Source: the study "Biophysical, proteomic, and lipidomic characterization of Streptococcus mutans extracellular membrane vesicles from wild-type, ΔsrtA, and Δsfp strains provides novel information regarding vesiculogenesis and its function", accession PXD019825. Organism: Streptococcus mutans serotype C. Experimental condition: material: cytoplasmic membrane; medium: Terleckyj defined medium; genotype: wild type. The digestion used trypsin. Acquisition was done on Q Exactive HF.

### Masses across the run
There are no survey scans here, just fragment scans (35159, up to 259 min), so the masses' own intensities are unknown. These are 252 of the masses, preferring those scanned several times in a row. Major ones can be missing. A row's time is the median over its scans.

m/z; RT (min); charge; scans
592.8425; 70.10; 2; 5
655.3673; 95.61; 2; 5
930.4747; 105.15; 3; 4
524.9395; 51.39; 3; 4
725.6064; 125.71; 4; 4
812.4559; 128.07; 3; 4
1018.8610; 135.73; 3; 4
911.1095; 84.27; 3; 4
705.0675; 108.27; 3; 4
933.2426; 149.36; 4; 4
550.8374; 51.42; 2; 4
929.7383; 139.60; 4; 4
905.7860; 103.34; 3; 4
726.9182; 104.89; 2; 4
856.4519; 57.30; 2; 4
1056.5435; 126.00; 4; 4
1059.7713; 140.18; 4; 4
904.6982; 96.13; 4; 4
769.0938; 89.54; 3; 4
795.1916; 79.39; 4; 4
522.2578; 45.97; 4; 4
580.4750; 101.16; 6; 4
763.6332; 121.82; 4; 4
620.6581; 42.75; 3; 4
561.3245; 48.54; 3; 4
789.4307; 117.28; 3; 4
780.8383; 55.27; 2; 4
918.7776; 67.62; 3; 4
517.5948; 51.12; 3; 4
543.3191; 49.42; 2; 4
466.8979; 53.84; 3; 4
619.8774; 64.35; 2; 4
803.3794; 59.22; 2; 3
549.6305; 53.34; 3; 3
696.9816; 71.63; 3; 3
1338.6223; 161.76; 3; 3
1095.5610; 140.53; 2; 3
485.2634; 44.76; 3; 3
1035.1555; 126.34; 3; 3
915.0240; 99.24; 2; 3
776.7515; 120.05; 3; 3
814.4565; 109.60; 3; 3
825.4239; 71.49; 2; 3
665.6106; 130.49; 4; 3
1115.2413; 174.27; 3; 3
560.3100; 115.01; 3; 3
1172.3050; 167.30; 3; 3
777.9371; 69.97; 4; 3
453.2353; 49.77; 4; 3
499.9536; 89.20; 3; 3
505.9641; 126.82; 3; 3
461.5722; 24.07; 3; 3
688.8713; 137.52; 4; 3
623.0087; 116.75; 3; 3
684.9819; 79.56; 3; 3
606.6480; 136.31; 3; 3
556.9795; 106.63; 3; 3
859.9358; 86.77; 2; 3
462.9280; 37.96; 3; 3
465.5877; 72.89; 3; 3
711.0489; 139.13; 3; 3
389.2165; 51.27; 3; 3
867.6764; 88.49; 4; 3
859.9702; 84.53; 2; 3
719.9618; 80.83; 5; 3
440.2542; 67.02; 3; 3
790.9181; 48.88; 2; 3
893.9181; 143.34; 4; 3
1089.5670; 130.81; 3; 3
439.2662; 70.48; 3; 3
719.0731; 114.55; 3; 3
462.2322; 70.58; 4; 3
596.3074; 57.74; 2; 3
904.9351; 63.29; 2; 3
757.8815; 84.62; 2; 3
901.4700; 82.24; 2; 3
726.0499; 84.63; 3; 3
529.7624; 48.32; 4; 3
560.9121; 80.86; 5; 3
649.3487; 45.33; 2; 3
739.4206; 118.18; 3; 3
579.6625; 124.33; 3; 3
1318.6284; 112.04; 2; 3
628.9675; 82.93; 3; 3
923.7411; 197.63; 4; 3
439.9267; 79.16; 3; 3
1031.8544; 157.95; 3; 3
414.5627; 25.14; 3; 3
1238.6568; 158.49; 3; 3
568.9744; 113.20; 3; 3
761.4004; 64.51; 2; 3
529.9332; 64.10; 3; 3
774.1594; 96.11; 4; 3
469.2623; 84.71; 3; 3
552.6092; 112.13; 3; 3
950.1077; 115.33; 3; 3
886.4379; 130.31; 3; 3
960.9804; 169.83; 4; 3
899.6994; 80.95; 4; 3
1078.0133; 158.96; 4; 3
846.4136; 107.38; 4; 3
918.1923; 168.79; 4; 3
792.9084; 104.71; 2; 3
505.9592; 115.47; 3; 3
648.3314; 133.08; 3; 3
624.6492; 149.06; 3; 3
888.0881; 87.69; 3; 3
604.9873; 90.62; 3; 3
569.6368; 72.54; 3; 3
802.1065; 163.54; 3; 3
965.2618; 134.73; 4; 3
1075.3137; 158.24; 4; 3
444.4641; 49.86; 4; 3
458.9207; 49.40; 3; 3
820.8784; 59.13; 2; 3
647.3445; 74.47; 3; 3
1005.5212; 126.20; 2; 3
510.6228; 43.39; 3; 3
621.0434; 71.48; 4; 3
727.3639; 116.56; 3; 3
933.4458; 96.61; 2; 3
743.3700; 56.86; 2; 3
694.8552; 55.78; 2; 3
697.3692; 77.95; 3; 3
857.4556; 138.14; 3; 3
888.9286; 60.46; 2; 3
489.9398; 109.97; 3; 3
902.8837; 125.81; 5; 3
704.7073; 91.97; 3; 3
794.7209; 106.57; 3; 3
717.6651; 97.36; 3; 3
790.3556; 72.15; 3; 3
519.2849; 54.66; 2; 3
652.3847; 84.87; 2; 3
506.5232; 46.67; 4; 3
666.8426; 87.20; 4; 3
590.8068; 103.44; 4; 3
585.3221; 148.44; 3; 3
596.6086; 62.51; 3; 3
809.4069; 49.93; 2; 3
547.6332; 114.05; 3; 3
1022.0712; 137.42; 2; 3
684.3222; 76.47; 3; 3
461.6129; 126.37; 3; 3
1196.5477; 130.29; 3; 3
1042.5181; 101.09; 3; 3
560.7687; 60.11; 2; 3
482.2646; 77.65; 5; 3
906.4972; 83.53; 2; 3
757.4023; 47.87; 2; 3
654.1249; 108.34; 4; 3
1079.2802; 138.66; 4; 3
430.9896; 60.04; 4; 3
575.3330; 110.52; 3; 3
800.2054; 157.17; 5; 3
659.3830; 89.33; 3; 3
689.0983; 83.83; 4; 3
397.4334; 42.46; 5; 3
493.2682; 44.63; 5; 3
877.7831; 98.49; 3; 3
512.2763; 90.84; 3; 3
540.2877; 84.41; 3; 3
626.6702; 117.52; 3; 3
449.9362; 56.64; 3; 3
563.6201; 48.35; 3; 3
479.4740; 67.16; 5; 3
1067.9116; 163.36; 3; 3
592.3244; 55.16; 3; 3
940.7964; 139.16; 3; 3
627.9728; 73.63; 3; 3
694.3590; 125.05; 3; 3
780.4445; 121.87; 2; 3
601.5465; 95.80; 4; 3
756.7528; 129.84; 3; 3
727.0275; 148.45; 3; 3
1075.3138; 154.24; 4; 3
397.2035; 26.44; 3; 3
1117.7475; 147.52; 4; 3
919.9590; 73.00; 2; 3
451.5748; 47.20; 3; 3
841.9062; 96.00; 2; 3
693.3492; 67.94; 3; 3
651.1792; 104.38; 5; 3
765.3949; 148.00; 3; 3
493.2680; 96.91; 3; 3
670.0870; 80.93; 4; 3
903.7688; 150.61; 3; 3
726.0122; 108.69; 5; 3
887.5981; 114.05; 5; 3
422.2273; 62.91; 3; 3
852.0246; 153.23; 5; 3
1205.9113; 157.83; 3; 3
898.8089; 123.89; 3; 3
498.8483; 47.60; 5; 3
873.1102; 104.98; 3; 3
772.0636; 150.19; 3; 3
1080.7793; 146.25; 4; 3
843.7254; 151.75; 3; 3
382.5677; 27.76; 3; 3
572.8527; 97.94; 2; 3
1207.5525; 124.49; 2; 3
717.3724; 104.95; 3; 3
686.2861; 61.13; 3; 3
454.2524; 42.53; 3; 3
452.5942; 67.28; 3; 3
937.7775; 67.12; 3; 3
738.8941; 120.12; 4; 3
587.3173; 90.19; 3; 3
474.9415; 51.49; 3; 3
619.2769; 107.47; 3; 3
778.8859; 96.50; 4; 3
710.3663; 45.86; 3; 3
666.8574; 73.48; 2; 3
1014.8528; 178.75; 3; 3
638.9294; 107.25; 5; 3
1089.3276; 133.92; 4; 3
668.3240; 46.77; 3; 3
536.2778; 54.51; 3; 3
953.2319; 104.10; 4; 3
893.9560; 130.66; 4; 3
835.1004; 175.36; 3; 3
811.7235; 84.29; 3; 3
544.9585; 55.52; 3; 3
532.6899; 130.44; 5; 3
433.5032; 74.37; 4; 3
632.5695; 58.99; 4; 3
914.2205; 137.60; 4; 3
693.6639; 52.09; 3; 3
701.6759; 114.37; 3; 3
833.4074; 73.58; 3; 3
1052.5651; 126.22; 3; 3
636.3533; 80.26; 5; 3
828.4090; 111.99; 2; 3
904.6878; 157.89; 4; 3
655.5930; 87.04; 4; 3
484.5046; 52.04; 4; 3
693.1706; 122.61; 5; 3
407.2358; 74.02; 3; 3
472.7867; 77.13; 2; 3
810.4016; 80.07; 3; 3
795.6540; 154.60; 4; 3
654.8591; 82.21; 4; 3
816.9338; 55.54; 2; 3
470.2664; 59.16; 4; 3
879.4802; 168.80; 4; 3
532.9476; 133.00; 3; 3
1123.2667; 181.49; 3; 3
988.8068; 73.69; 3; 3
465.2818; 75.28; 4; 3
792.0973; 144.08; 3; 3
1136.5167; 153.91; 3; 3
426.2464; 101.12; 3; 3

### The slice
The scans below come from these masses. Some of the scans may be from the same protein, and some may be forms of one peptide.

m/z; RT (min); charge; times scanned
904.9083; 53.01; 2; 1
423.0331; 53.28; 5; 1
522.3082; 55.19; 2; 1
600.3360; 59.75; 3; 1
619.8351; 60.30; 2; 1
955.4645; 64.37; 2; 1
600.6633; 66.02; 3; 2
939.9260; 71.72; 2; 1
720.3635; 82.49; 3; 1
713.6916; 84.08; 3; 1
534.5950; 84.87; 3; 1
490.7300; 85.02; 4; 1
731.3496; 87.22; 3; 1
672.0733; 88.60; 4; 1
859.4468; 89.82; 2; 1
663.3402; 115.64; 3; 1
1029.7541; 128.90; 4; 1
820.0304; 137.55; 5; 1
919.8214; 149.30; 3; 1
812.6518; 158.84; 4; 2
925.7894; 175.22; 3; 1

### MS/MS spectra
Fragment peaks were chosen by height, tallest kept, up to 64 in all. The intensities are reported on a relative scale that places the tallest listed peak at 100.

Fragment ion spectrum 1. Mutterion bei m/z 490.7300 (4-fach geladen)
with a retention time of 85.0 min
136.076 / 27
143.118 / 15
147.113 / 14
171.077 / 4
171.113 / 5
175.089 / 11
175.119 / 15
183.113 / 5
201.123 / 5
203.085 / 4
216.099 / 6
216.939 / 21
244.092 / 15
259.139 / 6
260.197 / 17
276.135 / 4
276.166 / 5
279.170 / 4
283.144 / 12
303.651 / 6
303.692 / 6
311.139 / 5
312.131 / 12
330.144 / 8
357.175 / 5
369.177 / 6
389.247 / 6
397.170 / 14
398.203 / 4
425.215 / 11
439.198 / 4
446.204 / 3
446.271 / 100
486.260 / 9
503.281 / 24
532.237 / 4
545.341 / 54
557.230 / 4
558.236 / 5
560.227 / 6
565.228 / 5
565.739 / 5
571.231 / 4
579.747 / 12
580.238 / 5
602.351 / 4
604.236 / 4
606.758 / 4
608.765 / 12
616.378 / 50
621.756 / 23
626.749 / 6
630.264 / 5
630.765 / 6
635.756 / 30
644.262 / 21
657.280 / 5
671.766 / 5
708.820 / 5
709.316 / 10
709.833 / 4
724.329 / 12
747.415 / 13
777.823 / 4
Ions assigned: y1 (147.11), y2 (260.20), y3 (389.25), y4 (503.28), y5 (602.35), y10^2 (558.24), y11^2 (608.77), y13^2 (708.82), b2 (216.10), b3 (330.14), y4-NH3 (486.26), b3-H2O (312.13), b4-H2O (425.22)
Call: QSNITSLTSMGEAVNELK with a calcium ion in place of two protons (+37.947 Da); the site is not settled
Reliability: probable
Runners-up: n/a
From: Amino acid transporter, amino acid-binding protein (SMU_817, Q8DUS9)

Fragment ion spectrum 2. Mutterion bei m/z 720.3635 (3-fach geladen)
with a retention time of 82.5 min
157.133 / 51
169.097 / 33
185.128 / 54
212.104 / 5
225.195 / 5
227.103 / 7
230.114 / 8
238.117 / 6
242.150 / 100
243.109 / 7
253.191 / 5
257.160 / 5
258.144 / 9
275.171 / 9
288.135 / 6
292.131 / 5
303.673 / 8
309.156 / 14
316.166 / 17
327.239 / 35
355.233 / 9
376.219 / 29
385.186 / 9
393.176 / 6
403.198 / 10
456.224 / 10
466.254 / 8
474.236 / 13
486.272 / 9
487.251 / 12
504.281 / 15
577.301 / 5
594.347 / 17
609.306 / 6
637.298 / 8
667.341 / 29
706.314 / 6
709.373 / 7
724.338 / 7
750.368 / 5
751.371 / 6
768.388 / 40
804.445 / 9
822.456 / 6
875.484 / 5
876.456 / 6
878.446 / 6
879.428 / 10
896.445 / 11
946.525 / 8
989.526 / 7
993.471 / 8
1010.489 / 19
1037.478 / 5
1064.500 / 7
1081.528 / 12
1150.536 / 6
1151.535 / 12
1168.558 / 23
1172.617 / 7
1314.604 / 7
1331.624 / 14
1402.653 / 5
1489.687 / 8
Ions assigned: y2 (275.17), y3 (376.22), y4 (504.28), y5 (667.34), y6 (768.39), y7 (896.45), y8 (1010.49), y9 (1081.53), y10 (1168.56), y11 (1331.62), y12 (1402.65), y13 (1489.69), b2 (185.13), b3 (242.15), b4 (355.23), y2-H2O (257.16), y2-NH3 (258.14), y4-H2O (486.27), y4-NH3 (487.25), y7-NH3 (879.43), y8-NH3 (993.47), y9-NH3 (1064.50), y10-NH3 (1151.54), y11-NH3 (1314.60), a2 (157.13), a4 (327.24), internal PA (169.10), internal QT-H2O (212.10), internal QT (230.11), internal NQ (243.11), internal YQ (292.13), internal PAF (316.17), internal QTY (393.18), internal PAFS (403.20), internal PAFSA (474.24), internal PAFSAY (637.30)
Call: ALGLPAFSAYSANQTYQTQK
Reliability: confident
Runners-up: n/a
From: Sulfatase N-terminal domain-containing protein (SMU_775c, Q8DUW6)

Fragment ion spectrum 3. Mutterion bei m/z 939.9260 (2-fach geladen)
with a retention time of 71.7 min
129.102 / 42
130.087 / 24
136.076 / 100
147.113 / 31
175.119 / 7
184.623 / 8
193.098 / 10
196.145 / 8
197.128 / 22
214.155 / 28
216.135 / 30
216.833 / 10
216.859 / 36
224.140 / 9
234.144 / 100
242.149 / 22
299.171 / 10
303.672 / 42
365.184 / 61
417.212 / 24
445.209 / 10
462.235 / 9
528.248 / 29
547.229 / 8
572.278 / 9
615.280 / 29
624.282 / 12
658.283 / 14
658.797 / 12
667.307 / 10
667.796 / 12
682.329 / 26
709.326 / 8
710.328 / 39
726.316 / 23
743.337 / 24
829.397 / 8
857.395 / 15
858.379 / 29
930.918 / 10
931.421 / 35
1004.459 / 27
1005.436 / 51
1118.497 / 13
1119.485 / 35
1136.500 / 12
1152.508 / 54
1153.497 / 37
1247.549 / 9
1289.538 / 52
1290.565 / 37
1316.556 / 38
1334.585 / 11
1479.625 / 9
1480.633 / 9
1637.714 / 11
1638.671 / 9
Ions assigned: y1 (147.11), y2 (234.14), y3 (365.18), y4 (528.25), y5 (615.28), y6 (743.34), y7 (858.38), y8 (1005.44), y9 (1152.51), y10 (1289.54), y11^2 (709.33), y13 (1637.71), b2 (242.15), b3 (299.17), b4 (462.24), b9 (1136.50), y1-H2O (129.10), y1-NH3 (130.09), y2-H2O (216.14), y6-NH3 (726.32), b2-H2O (224.14), b4-NH3 (445.21), b5-H2O (572.28), b6-NH3 (710.33), b7-NH3 (857.40), b8-NH3 (1004.46), b9-H2O (1118.50), b9-NH3 (1119.49), b10-NH3 (1247.55), b10-NH3^2 (624.28), b11-NH3 (1334.59), b11-H2O^2 (667.31), b11-NH3^2 (667.80), a2 (214.16), prec-H2O^2 (930.92), prec-NH3^2 (931.42), internal HFFD (547.23), imm. Y (136.08)
Call: QLGYQHFFDQSYMSK
Reliability: confident
Runners-up: n/a
From: Sulfatase N-terminal domain-containing protein (SMU_775c, Q8DUW6)

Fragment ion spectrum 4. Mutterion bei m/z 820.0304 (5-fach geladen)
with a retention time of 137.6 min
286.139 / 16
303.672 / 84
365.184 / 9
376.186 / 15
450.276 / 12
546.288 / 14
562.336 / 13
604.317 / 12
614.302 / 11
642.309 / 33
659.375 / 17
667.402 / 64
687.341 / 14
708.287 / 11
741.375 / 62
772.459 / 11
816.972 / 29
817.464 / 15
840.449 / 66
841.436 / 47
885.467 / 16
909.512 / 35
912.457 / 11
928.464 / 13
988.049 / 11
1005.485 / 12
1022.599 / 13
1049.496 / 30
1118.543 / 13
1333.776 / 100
Ions assigned: y3 (376.19), y5 (546.29), y6 (659.38), y7 (772.46), y8 (909.51), y9 (1022.60), y12 (1333.78), y12^2 (667.40), y15^2 (816.97), y19^2 (988.05), b5 (604.32), b6 (741.38), b7 (840.45), internal GEV (286.14), internal PTLLH (562.34), internal PYMIH (642.31)
Call: VPYMIHVPGTDKGFISNTYGGEVDALPTLLHLLGIDNK with an M+1 precursor
Reliability: likely
Runners-up: VPYMIHVPGTDKGFISN[+0.9840]TYGGEVDALPTLLHLLGIDNK - unlikely
Deamidation and a 13C precursor both add about 1 Da.
From: Sulfatase N-terminal domain-containing protein (SMU_775c, Q8DUW6)

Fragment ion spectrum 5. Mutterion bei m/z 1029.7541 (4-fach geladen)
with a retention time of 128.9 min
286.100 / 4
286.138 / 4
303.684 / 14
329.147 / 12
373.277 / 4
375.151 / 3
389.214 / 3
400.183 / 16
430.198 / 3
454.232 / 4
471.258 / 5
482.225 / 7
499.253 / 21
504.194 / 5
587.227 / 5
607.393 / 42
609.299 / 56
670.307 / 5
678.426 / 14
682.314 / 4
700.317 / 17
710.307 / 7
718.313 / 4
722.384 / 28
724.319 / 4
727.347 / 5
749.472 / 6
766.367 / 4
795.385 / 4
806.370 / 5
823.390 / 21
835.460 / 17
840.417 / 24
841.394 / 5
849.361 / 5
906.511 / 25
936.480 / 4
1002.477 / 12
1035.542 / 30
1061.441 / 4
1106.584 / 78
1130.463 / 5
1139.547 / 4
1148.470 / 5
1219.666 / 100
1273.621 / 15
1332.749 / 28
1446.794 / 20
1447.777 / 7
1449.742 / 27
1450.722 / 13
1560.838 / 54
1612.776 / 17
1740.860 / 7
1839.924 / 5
Ions assigned: y3 (373.28), y5 (607.39), y6 (678.43), y7 (749.47), y14 (1449.74), y15 (1612.78), y16 (1740.86), y17 (1839.92), y21^2 (1139.55), b4 (375.15), b5 (504.19), b7 (718.31), b8 (849.36), b3-H2O (286.10), b6-H2O (587.23), b7-H2O (700.32), b10-H2O (1061.44), b11-H2O (1148.47)
Call: TSDAETLMETSLFGLNQGSFFVQYGGDNTQQAAPHILK
Reliability: probable
Runners-up: n/a
From: Sulfatase N-terminal domain-containing protein (SMU_775c, Q8DUW6)
Further peaks fit a co-eluting peptide: AVDNVNNIIAEALIGYDVR, charge 2, m/z 1030.05; its peaks: b3 (286.14), y3 (389.21), b4 (400.18), y5 (609.30), y6 (722.38), y7 (835.46), b8 (840.42), y9 (1035.54), y10 (1106.58), y11 (1219.67), y12 (1332.75), y13 (1446.79), y14 (1560.84)

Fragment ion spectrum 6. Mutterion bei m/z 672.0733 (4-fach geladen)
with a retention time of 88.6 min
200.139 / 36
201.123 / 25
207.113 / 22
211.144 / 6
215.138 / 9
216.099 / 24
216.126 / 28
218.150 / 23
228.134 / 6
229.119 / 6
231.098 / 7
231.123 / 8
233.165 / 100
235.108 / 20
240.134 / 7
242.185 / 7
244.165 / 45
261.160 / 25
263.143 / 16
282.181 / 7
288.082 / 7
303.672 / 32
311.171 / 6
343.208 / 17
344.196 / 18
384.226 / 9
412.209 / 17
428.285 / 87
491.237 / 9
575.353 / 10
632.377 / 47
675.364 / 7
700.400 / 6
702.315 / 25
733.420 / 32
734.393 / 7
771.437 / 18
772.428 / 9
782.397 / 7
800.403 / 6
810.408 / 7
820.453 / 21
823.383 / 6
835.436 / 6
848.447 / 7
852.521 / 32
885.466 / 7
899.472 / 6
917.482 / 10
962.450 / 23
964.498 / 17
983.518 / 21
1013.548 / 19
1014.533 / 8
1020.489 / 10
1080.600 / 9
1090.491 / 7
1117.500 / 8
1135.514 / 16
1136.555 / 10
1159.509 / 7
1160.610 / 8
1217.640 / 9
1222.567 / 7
Ions assigned: y2 (218.15), y4 (428.29), y5 (575.35), y6 (632.38), y7 (733.42), y8 (848.45), y10 (1020.49), y11 (1135.51), b2 (261.16), b10 (1222.57), y2-H2O (200.14), y2-NH3 (201.12), y11-H2O (1117.50), b3-H2O (344.20), b7-NH3 (782.40), a2 (233.17), internal PLA (282.18), internal DGD (288.08)
Call: FITVSNHYPYQSLDGDDTGFPLAK
Reliability: probable
Runners-up: n/a
From: Sulfatase N-terminal domain-containing protein (SMU_775c, Q8DUW6)

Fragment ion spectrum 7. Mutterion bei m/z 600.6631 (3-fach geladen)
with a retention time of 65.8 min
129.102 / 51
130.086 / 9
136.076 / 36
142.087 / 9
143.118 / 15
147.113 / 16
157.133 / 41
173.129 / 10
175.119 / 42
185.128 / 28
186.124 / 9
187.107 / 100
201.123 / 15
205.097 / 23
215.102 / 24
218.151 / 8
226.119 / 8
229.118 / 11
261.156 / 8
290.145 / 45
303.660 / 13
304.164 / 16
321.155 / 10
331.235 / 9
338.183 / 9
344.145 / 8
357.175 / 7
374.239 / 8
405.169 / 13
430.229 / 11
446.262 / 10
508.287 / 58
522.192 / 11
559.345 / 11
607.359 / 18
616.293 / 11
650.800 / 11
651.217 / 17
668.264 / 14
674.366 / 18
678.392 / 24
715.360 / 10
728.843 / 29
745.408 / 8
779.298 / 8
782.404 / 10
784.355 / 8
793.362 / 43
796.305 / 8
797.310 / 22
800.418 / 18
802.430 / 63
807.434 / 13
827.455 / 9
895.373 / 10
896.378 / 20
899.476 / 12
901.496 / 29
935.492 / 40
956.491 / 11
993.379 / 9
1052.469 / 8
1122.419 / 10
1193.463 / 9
Ions assigned: y1 (147.11), y2 (218.15), y3 (331.24), y4 (446.26), y5 (559.35), y6 (674.37), y7 (745.41), y8 (802.43), y9 (901.50), b2 (185.13), b8 (800.42), b9 (899.48), y1-H2O (129.10), y1-NH3 (130.09), y2-NH3 (201.12), b8-H2O (782.40), a2 (157.13), internal DID (344.15), internal GADI (357.18)
Call: ALVN[+0.9840]GKDTVVGADIDLAK
Reliability: probable
Runners-up: n/a
From: Amino acid transporter, amino acid-binding protein (SMU_817, Q8DUS9)

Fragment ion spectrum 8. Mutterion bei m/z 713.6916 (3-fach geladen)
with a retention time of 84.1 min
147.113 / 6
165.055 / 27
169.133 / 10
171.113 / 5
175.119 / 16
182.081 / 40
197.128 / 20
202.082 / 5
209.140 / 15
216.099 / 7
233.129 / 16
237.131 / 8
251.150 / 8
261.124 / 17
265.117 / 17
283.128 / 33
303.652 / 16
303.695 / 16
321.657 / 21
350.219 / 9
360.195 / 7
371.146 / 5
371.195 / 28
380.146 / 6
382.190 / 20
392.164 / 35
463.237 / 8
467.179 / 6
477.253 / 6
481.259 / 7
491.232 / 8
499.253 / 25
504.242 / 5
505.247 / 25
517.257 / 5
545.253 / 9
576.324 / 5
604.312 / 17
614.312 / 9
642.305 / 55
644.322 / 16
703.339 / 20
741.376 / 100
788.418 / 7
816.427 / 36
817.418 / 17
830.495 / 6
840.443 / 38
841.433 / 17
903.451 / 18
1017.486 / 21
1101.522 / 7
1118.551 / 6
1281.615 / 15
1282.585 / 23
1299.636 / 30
Ions assigned: y1 (182.08), y2 (283.13), y12 (1299.64), b2 (197.13), b3 (360.20), b4 (491.23), b5 (604.31), b6 (741.38), b6^2 (371.20), b7 (840.44), y2-H2O (265.12), y3-NH3 (380.15), y4-NH3 (467.18), y12-H2O (1281.62), y12-NH3 (1282.59), a2 (169.13), a4 (463.24), a5 (576.32), internal SN (202.08), internal NT (216.10), internal PY-CO (233.13), internal IH (251.15), internal PY (261.12), internal IHV (350.22), internal MIH (382.19), internal PYM (392.16), internal MIHV (481.26), internal PGTDK (499.25), internal PYMI (505.25), internal YMIH (545.25), internal PYMIH (642.31)
Call: VPYMIHVPGTDKGFISNTY
Reliability: probable
Runners-up: n/a
From: Sulfatase N-terminal domain-containing protein (SMU_775c, Q8DUW6)

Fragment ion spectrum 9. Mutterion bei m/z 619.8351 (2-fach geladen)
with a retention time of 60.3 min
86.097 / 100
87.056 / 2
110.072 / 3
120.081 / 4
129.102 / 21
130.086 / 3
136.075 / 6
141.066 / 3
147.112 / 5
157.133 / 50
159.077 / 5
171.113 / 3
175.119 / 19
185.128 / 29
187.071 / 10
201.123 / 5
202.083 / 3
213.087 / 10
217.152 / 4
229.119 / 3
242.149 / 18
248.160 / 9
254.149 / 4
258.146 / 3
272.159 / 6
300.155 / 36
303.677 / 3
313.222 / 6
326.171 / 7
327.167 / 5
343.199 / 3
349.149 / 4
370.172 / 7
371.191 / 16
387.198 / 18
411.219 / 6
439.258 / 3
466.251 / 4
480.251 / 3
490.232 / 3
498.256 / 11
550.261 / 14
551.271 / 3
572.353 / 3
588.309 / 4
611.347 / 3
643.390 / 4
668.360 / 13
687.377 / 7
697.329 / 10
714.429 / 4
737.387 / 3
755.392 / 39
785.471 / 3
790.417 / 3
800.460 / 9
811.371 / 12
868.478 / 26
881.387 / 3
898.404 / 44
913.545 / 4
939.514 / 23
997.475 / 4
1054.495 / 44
Ions assigned: y1 (147.11), y2 (248.16), y3 (411.22), y4 (498.26), y6 (668.36), y7 (755.39), y8 (868.48), y9 (939.51), b2 (187.07), b3 (300.16), b4 (371.19), y1-H2O (129.10), y1-NH3 (130.09), y6-NH3^2 (326.17), y7-H2O (737.39), a2 (159.08), a3 (272.16), a4 (343.20), internal GL (171.11), internal IS (201.12), internal DI (229.12), internal ISG (258.15), imm. L/I (86.10), imm. Y (136.08)
Call: ADIAISGLSYTK
Reliability: confident
Runners-up: n/a
From: Amino acid transporter, amino acid-binding protein (SMU_817, Q8DUS9)
Further peaks fit a co-eluting peptide: AIGVSNFYPDR, charge 2, m/z 619.81; its peaks: y1 (175.12), b2 (185.13), b3 (242.15), y3 (387.20), y4 (550.26), y5 (697.33), y6 (811.37), y7 (898.40), y8 (997.48), y9 (1054.50)

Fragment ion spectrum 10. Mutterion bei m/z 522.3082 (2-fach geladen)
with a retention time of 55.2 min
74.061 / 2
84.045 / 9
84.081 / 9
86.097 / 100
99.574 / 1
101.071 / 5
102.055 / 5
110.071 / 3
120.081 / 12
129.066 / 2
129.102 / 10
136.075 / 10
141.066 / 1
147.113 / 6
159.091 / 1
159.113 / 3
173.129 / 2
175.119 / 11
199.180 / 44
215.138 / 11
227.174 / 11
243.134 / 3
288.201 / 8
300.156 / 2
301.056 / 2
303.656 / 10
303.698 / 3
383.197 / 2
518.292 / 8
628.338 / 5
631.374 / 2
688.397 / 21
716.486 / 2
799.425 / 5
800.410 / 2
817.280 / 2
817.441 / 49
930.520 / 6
Ions assigned: y1 (175.12), y2 (288.20), y4 (518.29), y5 (631.37), y6 (688.40), y7 (817.44), y8 (930.52), b2 (227.17), y7-H2O (799.43), y7-NH3 (800.41), a2 (199.18), internal IT (215.14), internal IE (243.13), internal IEG (300.16), imm. T (74.06), imm. E-H2O (84.05), imm. L/I (86.10), imm. E (102.06)
Call: IIEGITELR
Reliability: confident
Runners-up: n/a
From: D-alanyl carrier protein (dltC, O70055)

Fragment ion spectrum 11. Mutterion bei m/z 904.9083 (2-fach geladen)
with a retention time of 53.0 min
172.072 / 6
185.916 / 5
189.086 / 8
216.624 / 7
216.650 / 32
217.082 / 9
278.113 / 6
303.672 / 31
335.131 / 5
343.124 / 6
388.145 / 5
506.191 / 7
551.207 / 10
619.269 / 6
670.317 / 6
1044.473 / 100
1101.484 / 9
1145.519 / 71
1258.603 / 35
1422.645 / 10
Ions assigned: y6 (670.32), y9 (1044.47), y10 (1145.52), y11 (1258.60), b2 (217.08), b4 (388.15), b5 (551.21), a2 (189.09), internal GN (172.07), internal NY (278.11)
Call: SEGNYITPNYTSYSGR
Reliability: probable
Runners-up: n/a
From: Sulfatase N-terminal domain-containing protein (SMU_775c, Q8DUW6)

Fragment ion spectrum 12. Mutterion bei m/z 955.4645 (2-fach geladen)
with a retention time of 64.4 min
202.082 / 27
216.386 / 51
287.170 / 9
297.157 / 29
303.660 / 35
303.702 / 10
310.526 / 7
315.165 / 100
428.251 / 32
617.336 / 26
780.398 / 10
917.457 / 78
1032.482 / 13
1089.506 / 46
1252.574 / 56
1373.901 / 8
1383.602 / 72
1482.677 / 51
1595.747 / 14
Ions assigned: y6 (617.34), y7 (780.40), y8 (917.46), y9 (1032.48), y10 (1089.51), y11 (1252.57), y12 (1383.60), y13 (1482.68), y14 (1595.75), b2 (202.08), b3 (315.17), b4 (428.25), b3-H2O (297.16), a3 (287.17)
Call: NSIIVMYGDHYGIANSR
Reliability: confident
Runners-up: n/a
From: Sulfatase N-terminal domain-containing protein (SMU_775c, Q8DUW6)

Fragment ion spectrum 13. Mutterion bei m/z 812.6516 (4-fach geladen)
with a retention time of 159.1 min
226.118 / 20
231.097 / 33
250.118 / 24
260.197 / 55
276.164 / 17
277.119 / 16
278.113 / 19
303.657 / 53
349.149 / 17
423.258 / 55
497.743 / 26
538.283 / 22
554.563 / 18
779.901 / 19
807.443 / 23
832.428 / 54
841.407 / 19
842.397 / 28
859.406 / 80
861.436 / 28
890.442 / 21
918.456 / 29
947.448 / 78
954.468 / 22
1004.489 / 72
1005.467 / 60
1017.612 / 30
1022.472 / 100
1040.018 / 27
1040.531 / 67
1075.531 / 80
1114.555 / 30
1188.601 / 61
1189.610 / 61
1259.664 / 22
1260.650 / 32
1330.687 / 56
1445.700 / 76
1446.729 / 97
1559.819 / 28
Ions assigned: y2 (260.20), y3 (423.26), y4 (538.28), y6 (832.43), y7 (947.45), y8 (1075.53), y9 (1188.60), y10 (1259.66), y11 (1330.69), y12 (1445.70), y13^2 (779.90), y14^2 (861.44), y15^2 (918.46), y17^2 (1004.49), y18^2 (1040.02), b2 (231.10), b8 (859.41), b9 (1022.47), b8-H2O (841.41), b8-NH3 (842.40), b9-NH3 (1005.47), internal NY-CO (250.12), internal NY (278.11), internal ANY (349.15), y9+i (1189.61)
Call: TEDKTINGYFATANYLDAAIKDFFDYLK
Reliability: confident
Runners-up: n/a
From: Sulfatase N-terminal domain-containing protein (SMU_775c, Q8DUW6)

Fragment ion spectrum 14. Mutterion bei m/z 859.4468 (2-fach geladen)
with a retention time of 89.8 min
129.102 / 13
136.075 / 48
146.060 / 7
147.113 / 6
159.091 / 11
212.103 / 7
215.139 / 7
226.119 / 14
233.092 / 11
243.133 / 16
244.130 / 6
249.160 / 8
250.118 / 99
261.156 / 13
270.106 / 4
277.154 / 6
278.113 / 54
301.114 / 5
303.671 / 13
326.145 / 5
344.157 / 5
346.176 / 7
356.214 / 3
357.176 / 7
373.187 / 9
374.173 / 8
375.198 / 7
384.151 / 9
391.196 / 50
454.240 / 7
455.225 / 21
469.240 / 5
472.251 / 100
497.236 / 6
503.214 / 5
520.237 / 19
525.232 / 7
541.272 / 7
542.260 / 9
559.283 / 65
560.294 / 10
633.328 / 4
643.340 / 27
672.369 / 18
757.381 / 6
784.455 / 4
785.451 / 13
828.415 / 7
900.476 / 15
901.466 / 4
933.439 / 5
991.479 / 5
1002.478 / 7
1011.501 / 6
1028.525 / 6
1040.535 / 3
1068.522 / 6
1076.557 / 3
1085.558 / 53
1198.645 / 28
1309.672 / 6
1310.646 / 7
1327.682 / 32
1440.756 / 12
Ions assigned: y1 (147.11), y2 (261.16), y3 (375.20), y4 (472.25), y5 (559.28), y6 (672.37), y7 (785.45), y8 (900.48), y10 (1085.56), y11 (1198.65), y12 (1327.68), y13 (1440.76), b2 (278.11), b3 (391.20), b4 (520.24), b5 (633.33), b8 (933.44), y1-H2O (129.10), y2-NH3 (244.13), y4-H2O (454.24), y4-NH3 (455.23), y5-H2O (541.27), y5-NH3 (542.26), y9-NH3 (1011.50), y10-NH3 (1068.52), y12-H2O (1309.67), y12-NH3 (1310.65), b3-H2O (373.19), b3-NH3 (374.17), b4-NH3 (503.21), a2 (250.12), internal PN (212.10), internal IE-CO (215.14), internal IE (243.13), internal YI-CO (249.16), internal YI (277.15), internal GQD (301.11), internal PNN (326.15), internal QDL (357.18), imm. Y (136.08)
Call: NYIELGQDLLSPNNK
Reliability: probable
Runners-up: n/a
From: Sulfatase N-terminal domain-containing protein (SMU_775c, Q8DUW6)
Further peaks fit a co-eluting peptide: AGISVDKLYELNPEHMTHGYWYANPGDNIK, charge 4, m/z 858.91; its peaks: y6 (643.34), y7 (757.38), b8 (784.46), y8 (828.42), y9 (991.48), b10 (1076.56)

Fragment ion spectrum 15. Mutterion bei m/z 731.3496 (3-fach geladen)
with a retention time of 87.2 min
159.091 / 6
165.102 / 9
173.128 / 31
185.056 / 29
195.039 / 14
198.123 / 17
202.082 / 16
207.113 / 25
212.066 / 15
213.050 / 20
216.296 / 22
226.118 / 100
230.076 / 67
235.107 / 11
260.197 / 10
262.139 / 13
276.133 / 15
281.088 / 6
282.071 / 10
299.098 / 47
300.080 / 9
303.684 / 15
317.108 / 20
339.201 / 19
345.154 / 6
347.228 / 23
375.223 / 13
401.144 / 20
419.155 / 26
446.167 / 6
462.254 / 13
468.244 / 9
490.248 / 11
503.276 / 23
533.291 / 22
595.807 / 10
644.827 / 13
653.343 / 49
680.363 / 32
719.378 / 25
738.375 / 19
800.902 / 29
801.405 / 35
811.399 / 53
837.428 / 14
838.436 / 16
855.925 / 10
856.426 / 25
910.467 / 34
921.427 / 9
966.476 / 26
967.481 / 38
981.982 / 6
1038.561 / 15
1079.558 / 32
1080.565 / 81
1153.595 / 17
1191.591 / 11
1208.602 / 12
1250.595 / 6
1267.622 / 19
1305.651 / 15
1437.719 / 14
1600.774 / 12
Ions assigned: y2 (260.20), y3 (347.23), y4 (462.25), y5 (533.29), y6 (680.36), y7 (811.40), y8 (910.47), y9 (1038.56), y10 (1153.60), y11 (1267.62), y13^2 (719.38), y14^2 (800.90), y17^2 (981.98), b2 (230.08), b3 (317.11), y11-NH3 (1250.60), y15-H2O^2 (855.93), y15-NH3^2 (856.43), b2-H2O (212.07), b2-NH3 (213.05), b3-H2O (299.10), b3-NH3 (300.08), b4-H2O (446.17), a2 (202.08), internal SF-CO (207.11), internal SF (235.11), internal FQ (276.13), y14^2+i (801.41)
Call: DNSFQYGLNDKVMFADSIK
Reliability: confident
Runners-up: n/a
From: Sulfatase N-terminal domain-containing protein (SMU_775c, Q8DUW6)
Further peaks fit a co-eluting peptide: GVPQIEVTFDIDK, charge 2, m/z 730.88; its peaks: y2 (262.14), y3 (375.22), y4 (490.25), y7 (837.43), y8 (966.48), y9 (1079.56)

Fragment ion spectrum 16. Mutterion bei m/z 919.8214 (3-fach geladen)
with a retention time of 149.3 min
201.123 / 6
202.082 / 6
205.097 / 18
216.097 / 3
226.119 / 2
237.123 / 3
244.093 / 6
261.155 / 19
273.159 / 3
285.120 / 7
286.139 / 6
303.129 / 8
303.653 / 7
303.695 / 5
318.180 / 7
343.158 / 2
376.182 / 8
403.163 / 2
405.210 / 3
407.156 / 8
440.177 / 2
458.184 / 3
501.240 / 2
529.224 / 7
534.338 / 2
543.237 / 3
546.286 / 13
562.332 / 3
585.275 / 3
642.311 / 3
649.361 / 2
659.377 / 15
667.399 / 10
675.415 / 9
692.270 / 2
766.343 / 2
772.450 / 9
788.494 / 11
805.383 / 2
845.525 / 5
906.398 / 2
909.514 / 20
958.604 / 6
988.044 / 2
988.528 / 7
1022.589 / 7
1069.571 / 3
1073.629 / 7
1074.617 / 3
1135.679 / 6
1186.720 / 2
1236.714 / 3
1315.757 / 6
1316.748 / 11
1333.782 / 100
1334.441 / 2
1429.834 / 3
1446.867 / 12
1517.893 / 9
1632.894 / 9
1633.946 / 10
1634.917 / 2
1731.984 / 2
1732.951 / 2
Ions assigned: y2 (261.16), y3 (376.18), y5 (546.29), y6 (659.38), y7 (772.45), y8 (909.51), y9 (1022.59), y10 (1135.68), y11 (1236.71), y12 (1333.78), y12^2 (667.40), y13 (1446.87), y14 (1517.89), y16 (1731.98), y19^2 (988.04), y20^2 (1069.57), b2 (205.10), b3 (318.18), b4 (405.21), y12-H2O (1315.76), y12-NH3 (1316.75), y13-NH3 (1429.83), b5-H2O (501.24), b7-NH3 (766.34), internal IS (201.12), internal SN (202.08), internal NT (216.10), internal GGE (244.09), internal SNT-H2O (285.12), internal GEV (286.14), internal SNT (303.13), internal IDN (343.16), internal YGGE (407.16), internal PTLLH (562.33), internal PTLLHL (675.42)
Call: GFISNTYGGEVDALPTLLHLLGIDNK
Reliability: confident
Runners-up: n/a
From: Sulfatase N-terminal domain-containing protein (SMU_775c, Q8DUW6)

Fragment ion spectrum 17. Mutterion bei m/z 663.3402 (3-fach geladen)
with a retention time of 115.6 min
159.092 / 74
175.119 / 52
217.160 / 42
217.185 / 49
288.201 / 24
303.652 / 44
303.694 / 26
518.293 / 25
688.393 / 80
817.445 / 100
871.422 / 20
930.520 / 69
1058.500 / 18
Against scan 10, this peptide measures about 944.40 Da heavier. Recurring here: scan 10's y1, y2, y4, y6, y7 and y8.
Ions assigned: y1 (175.12), y2 (288.20), y4 (518.29), y6 (688.39), y7 (817.45), y8 (930.52), b9 (1058.50), imm. W (159.09)
Call: DDWNTANKIIEGITELR
Reliability: probable
Runners-up: n/a
From: D-alanyl carrier protein (dltC, O70055)

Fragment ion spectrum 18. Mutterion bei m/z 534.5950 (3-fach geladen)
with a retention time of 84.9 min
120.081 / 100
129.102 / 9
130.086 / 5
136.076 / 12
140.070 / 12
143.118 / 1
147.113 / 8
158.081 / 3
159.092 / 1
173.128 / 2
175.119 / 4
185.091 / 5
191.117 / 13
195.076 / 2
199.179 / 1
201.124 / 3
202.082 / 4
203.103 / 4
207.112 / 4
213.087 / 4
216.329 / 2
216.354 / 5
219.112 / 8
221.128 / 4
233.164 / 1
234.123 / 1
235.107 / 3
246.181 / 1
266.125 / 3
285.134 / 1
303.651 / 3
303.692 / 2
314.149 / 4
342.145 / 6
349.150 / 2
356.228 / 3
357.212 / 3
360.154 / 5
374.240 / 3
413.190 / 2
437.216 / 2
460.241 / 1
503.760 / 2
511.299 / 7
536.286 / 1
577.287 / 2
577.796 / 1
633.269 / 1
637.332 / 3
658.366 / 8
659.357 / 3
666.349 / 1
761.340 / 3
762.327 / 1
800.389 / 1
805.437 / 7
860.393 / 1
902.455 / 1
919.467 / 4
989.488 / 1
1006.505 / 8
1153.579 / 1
Ions assigned: y1 (147.11), y2 (246.18), y3 (374.24), y4 (511.30), y5 (658.37), y6 (805.44), y7 (919.47), y7^2 (460.24), y8 (1006.51), y8^2 (503.76), y9 (1153.58), y9^2 (577.29), y1-H2O (129.10), y1-NH3 (130.09), y3-H2O (356.23), y3-NH3 (357.21), y7-NH3 (902.46), y8-NH3 (989.49), b2-H2O (213.09), b3-H2O (360.15), a2 (203.10), internal FA-CO (191.12), internal SN (202.08), internal FS-CO (207.11), internal FA (219.11), internal FS (235.11), internal HQ (266.13), internal FH (285.13), internal FSN (349.15), internal FHQ (413.19), imm. F (120.08)
Call: ETFAFSNFFHQVK
Reliability: confident
Runners-up: n/a
From: Sulfatase N-terminal domain-containing protein (SMU_775c, Q8DUW6)

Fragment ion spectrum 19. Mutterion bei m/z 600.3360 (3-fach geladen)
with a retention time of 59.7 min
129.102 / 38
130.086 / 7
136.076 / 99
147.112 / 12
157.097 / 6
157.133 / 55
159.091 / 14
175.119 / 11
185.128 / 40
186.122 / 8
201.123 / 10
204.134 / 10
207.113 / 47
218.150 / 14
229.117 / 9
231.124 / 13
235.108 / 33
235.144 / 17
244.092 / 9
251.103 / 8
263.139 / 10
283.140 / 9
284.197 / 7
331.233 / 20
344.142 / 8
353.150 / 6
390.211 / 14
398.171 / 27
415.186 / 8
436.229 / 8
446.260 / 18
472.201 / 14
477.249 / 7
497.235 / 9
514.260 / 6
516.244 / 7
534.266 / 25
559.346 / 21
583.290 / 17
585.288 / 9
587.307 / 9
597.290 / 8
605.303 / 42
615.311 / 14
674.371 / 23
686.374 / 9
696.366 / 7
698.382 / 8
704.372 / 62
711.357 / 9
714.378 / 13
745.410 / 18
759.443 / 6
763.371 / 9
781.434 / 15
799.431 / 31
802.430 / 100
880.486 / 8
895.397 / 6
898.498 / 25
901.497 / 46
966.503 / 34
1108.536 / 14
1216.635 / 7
Against scan 7, the neutral mass is about 0.98 Da lighter. The peaks in common include that scan's y2, y3, y4, y5, y6, y7, y8 and y9. Shifted by that mass: scan 7's b8 to 799.43, b9 to 898.50.
Ions assigned: y1 (147.11), y2 (218.15), y3 (331.23), y4 (446.26), y5 (559.35), y6 (674.37), y7 (745.41), y8 (802.43), y9 (901.50), y12 (1216.64), b2 (185.13), b3 (284.20), b7 (698.38), b8 (799.43), b9 (898.50), y1-H2O (129.10), y1-NH3 (130.09), y2-NH3 (201.12), b9-H2O (880.49), a2 (157.13), internal GAD (244.09), internal DID (344.14)
Call: ALVNGKDTVVGADIDLAK
Reliability: confident
Runners-up: n/a
From: Amino acid transporter, amino acid-binding protein (SMU_817, Q8DUS9)

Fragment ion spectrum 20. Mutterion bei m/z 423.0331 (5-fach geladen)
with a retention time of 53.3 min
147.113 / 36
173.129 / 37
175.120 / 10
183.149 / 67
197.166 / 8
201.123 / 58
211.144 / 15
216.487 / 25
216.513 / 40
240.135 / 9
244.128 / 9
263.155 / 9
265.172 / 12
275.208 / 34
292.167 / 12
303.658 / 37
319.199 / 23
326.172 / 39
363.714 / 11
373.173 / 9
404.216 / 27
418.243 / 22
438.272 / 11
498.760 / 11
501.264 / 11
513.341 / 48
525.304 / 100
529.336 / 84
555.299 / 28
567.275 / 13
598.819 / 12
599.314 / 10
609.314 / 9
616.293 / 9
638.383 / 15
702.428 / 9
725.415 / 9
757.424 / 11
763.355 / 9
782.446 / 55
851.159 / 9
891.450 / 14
Ions assigned: y1 (147.11), y2 (275.21), y3 (438.27), y4 (525.30), y4^2 (263.16), y5 (638.38), y6 (725.42), y7 (782.45), b7 (763.36), b8 (891.45), b7-H2O^2 (373.17), internal PID (326.17)
Call: FDKDSGLKPIDIGSISYKK
Reliability: confident
Runners-up: n/a
From: Sulfatase N-terminal domain-containing protein (SMU_775c, Q8DUW6)

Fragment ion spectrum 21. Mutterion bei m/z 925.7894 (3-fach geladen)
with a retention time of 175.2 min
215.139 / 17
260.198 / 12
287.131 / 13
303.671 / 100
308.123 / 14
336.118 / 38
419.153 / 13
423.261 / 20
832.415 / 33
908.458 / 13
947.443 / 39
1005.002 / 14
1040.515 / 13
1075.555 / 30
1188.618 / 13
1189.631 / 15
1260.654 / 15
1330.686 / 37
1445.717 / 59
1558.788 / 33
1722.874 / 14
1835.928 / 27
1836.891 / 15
Compared with scan 13, the neutral mass is about 472.23 Da lighter. Recurring here: that scan's y2, y3, y6, y7, y8, y9, y11 and y12.
Ions assigned: y2 (260.20), y3 (423.26), y6 (832.42), y7 (947.44), y8 (1075.56), y9 (1188.62), y11 (1330.69), y12 (1445.72), y13 (1558.79), y15 (1836.89), y17^2 (1005.00), y18^2 (1040.52), b2 (215.14), y9+i (1189.63)
Call: TINGYFATAN[+0.9840]YLDAAIKDFFDYLK
Reliability: probable
Runners-up: TIN[+0.9840]GYFATANYLDAAIKDFFDYLK - unlikely
The site of the modification is ambiguous.
From: Sulfatase N-terminal domain-containing protein (SMU_775c, Q8DUW6)

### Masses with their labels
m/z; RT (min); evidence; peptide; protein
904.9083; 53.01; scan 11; SEGNYITPNYTSYSGR; Sulfatase N-terminal domain-containing protein (Q8DUW6)
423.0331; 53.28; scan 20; FDKDSGLKPIDIGSISYKK; Sulfatase N-terminal domain-containing protein (Q8DUW6)
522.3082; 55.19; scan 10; IIEGITELR; dltC
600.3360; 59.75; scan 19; ALVNGKDTVVGADIDLAK; Amino acid transporter, amino acid-binding protein (Q8DUS9)
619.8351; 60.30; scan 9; ADIAISGLSYTK; Amino acid transporter, amino acid-binding protein (Q8DUS9)
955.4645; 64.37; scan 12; NSIIVMYGDHYGIANSR; Sulfatase N-terminal domain-containing protein (Q8DUW6)
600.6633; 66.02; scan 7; ALVN[+0.9840]GKDTVVGADIDLAK; Amino acid transporter, amino acid-binding protein (Q8DUS9)
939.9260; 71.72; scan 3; QLGYQHFFDQSYMSK; Sulfatase N-terminal domain-containing protein (Q8DUW6)
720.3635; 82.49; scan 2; ALGLPAFSAYSANQTYQTQK; Sulfatase N-terminal domain-containing protein (Q8DUW6)
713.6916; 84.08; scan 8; VPYMIHVPGTDKGFISNTY; Sulfatase N-terminal domain-containing protein (Q8DUW6)
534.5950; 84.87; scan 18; ETFAFSNFFHQVK; Sulfatase N-terminal domain-containing protein (Q8DUW6)
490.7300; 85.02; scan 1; QSNITSLTSMGEAVNELK with a calcium ion in place of two protons (+37.947 Da); the site is not settled; Amino acid transporter, amino acid-binding protein (Q8DUS9)
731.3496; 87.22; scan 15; DNSFQYGLNDKVMFADSIK; Sulfatase N-terminal domain-containing protein (Q8DUW6)
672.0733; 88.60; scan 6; FITVSNHYPYQSLDGDDTGFPLAK; Sulfatase N-terminal domain-containing protein (Q8DUW6)
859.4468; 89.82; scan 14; NYIELGQDLLSPNNK; Sulfatase N-terminal domain-containing protein (Q8DUW6)
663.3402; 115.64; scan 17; DDWNTANKIIEGITELR; dltC
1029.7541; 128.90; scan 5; TSDAETLMETSLFGLNQGSFFVQYGGDNTQQAAPHILK; Sulfatase N-terminal domain-containing protein (Q8DUW6)
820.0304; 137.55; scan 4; VPYMIHVPGTDKGFISNTYGGEVDALPTLLHLLGIDNK with an M+1 precursor (uncertain); Sulfatase N-terminal domain-containing protein (Q8DUW6)
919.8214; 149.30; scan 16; GFISNTYGGEVDALPTLLHLLGIDNK; Sulfatase N-terminal domain-containing protein (Q8DUW6)
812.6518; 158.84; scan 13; TEDKTINGYFATANYLDAAIKDFFDYLK; Sulfatase N-terminal domain-containing protein (Q8DUW6)
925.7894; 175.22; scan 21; TINGYFATAN[+0.9840]YLDAAIKDFFDYLK (site uncertain); Sulfatase N-terminal domain-containing protein (Q8DUW6)

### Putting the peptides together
- Scans 1, 7, 9 and 19: 3 peptides of Amino acid transporter, amino acid-binding protein (SMU_817, Q8DUS9). These scans cover residues 55-72, 101-112 and 171-188 of its 271 residues.
- Scans 2, 3, 4, 5, 6, 8, 11, 12, 13, 14, 15, 16, 18, 20 and 21: 15 peptides of Sulfatase N-terminal domain-containing protein (SMU_775c, Q8DUW6). These scans cover residues 200-219, 294-306, 310-347, 373-387, 391-409, 422-473, 480-496, 522-574, 581-596 and 642-660 of its 717 residues.
- Scans 10 and 17: 2 peptides of D-alanyl carrier protein (dltC, O70055). These scans cover residues 61-77 of its 79 residues.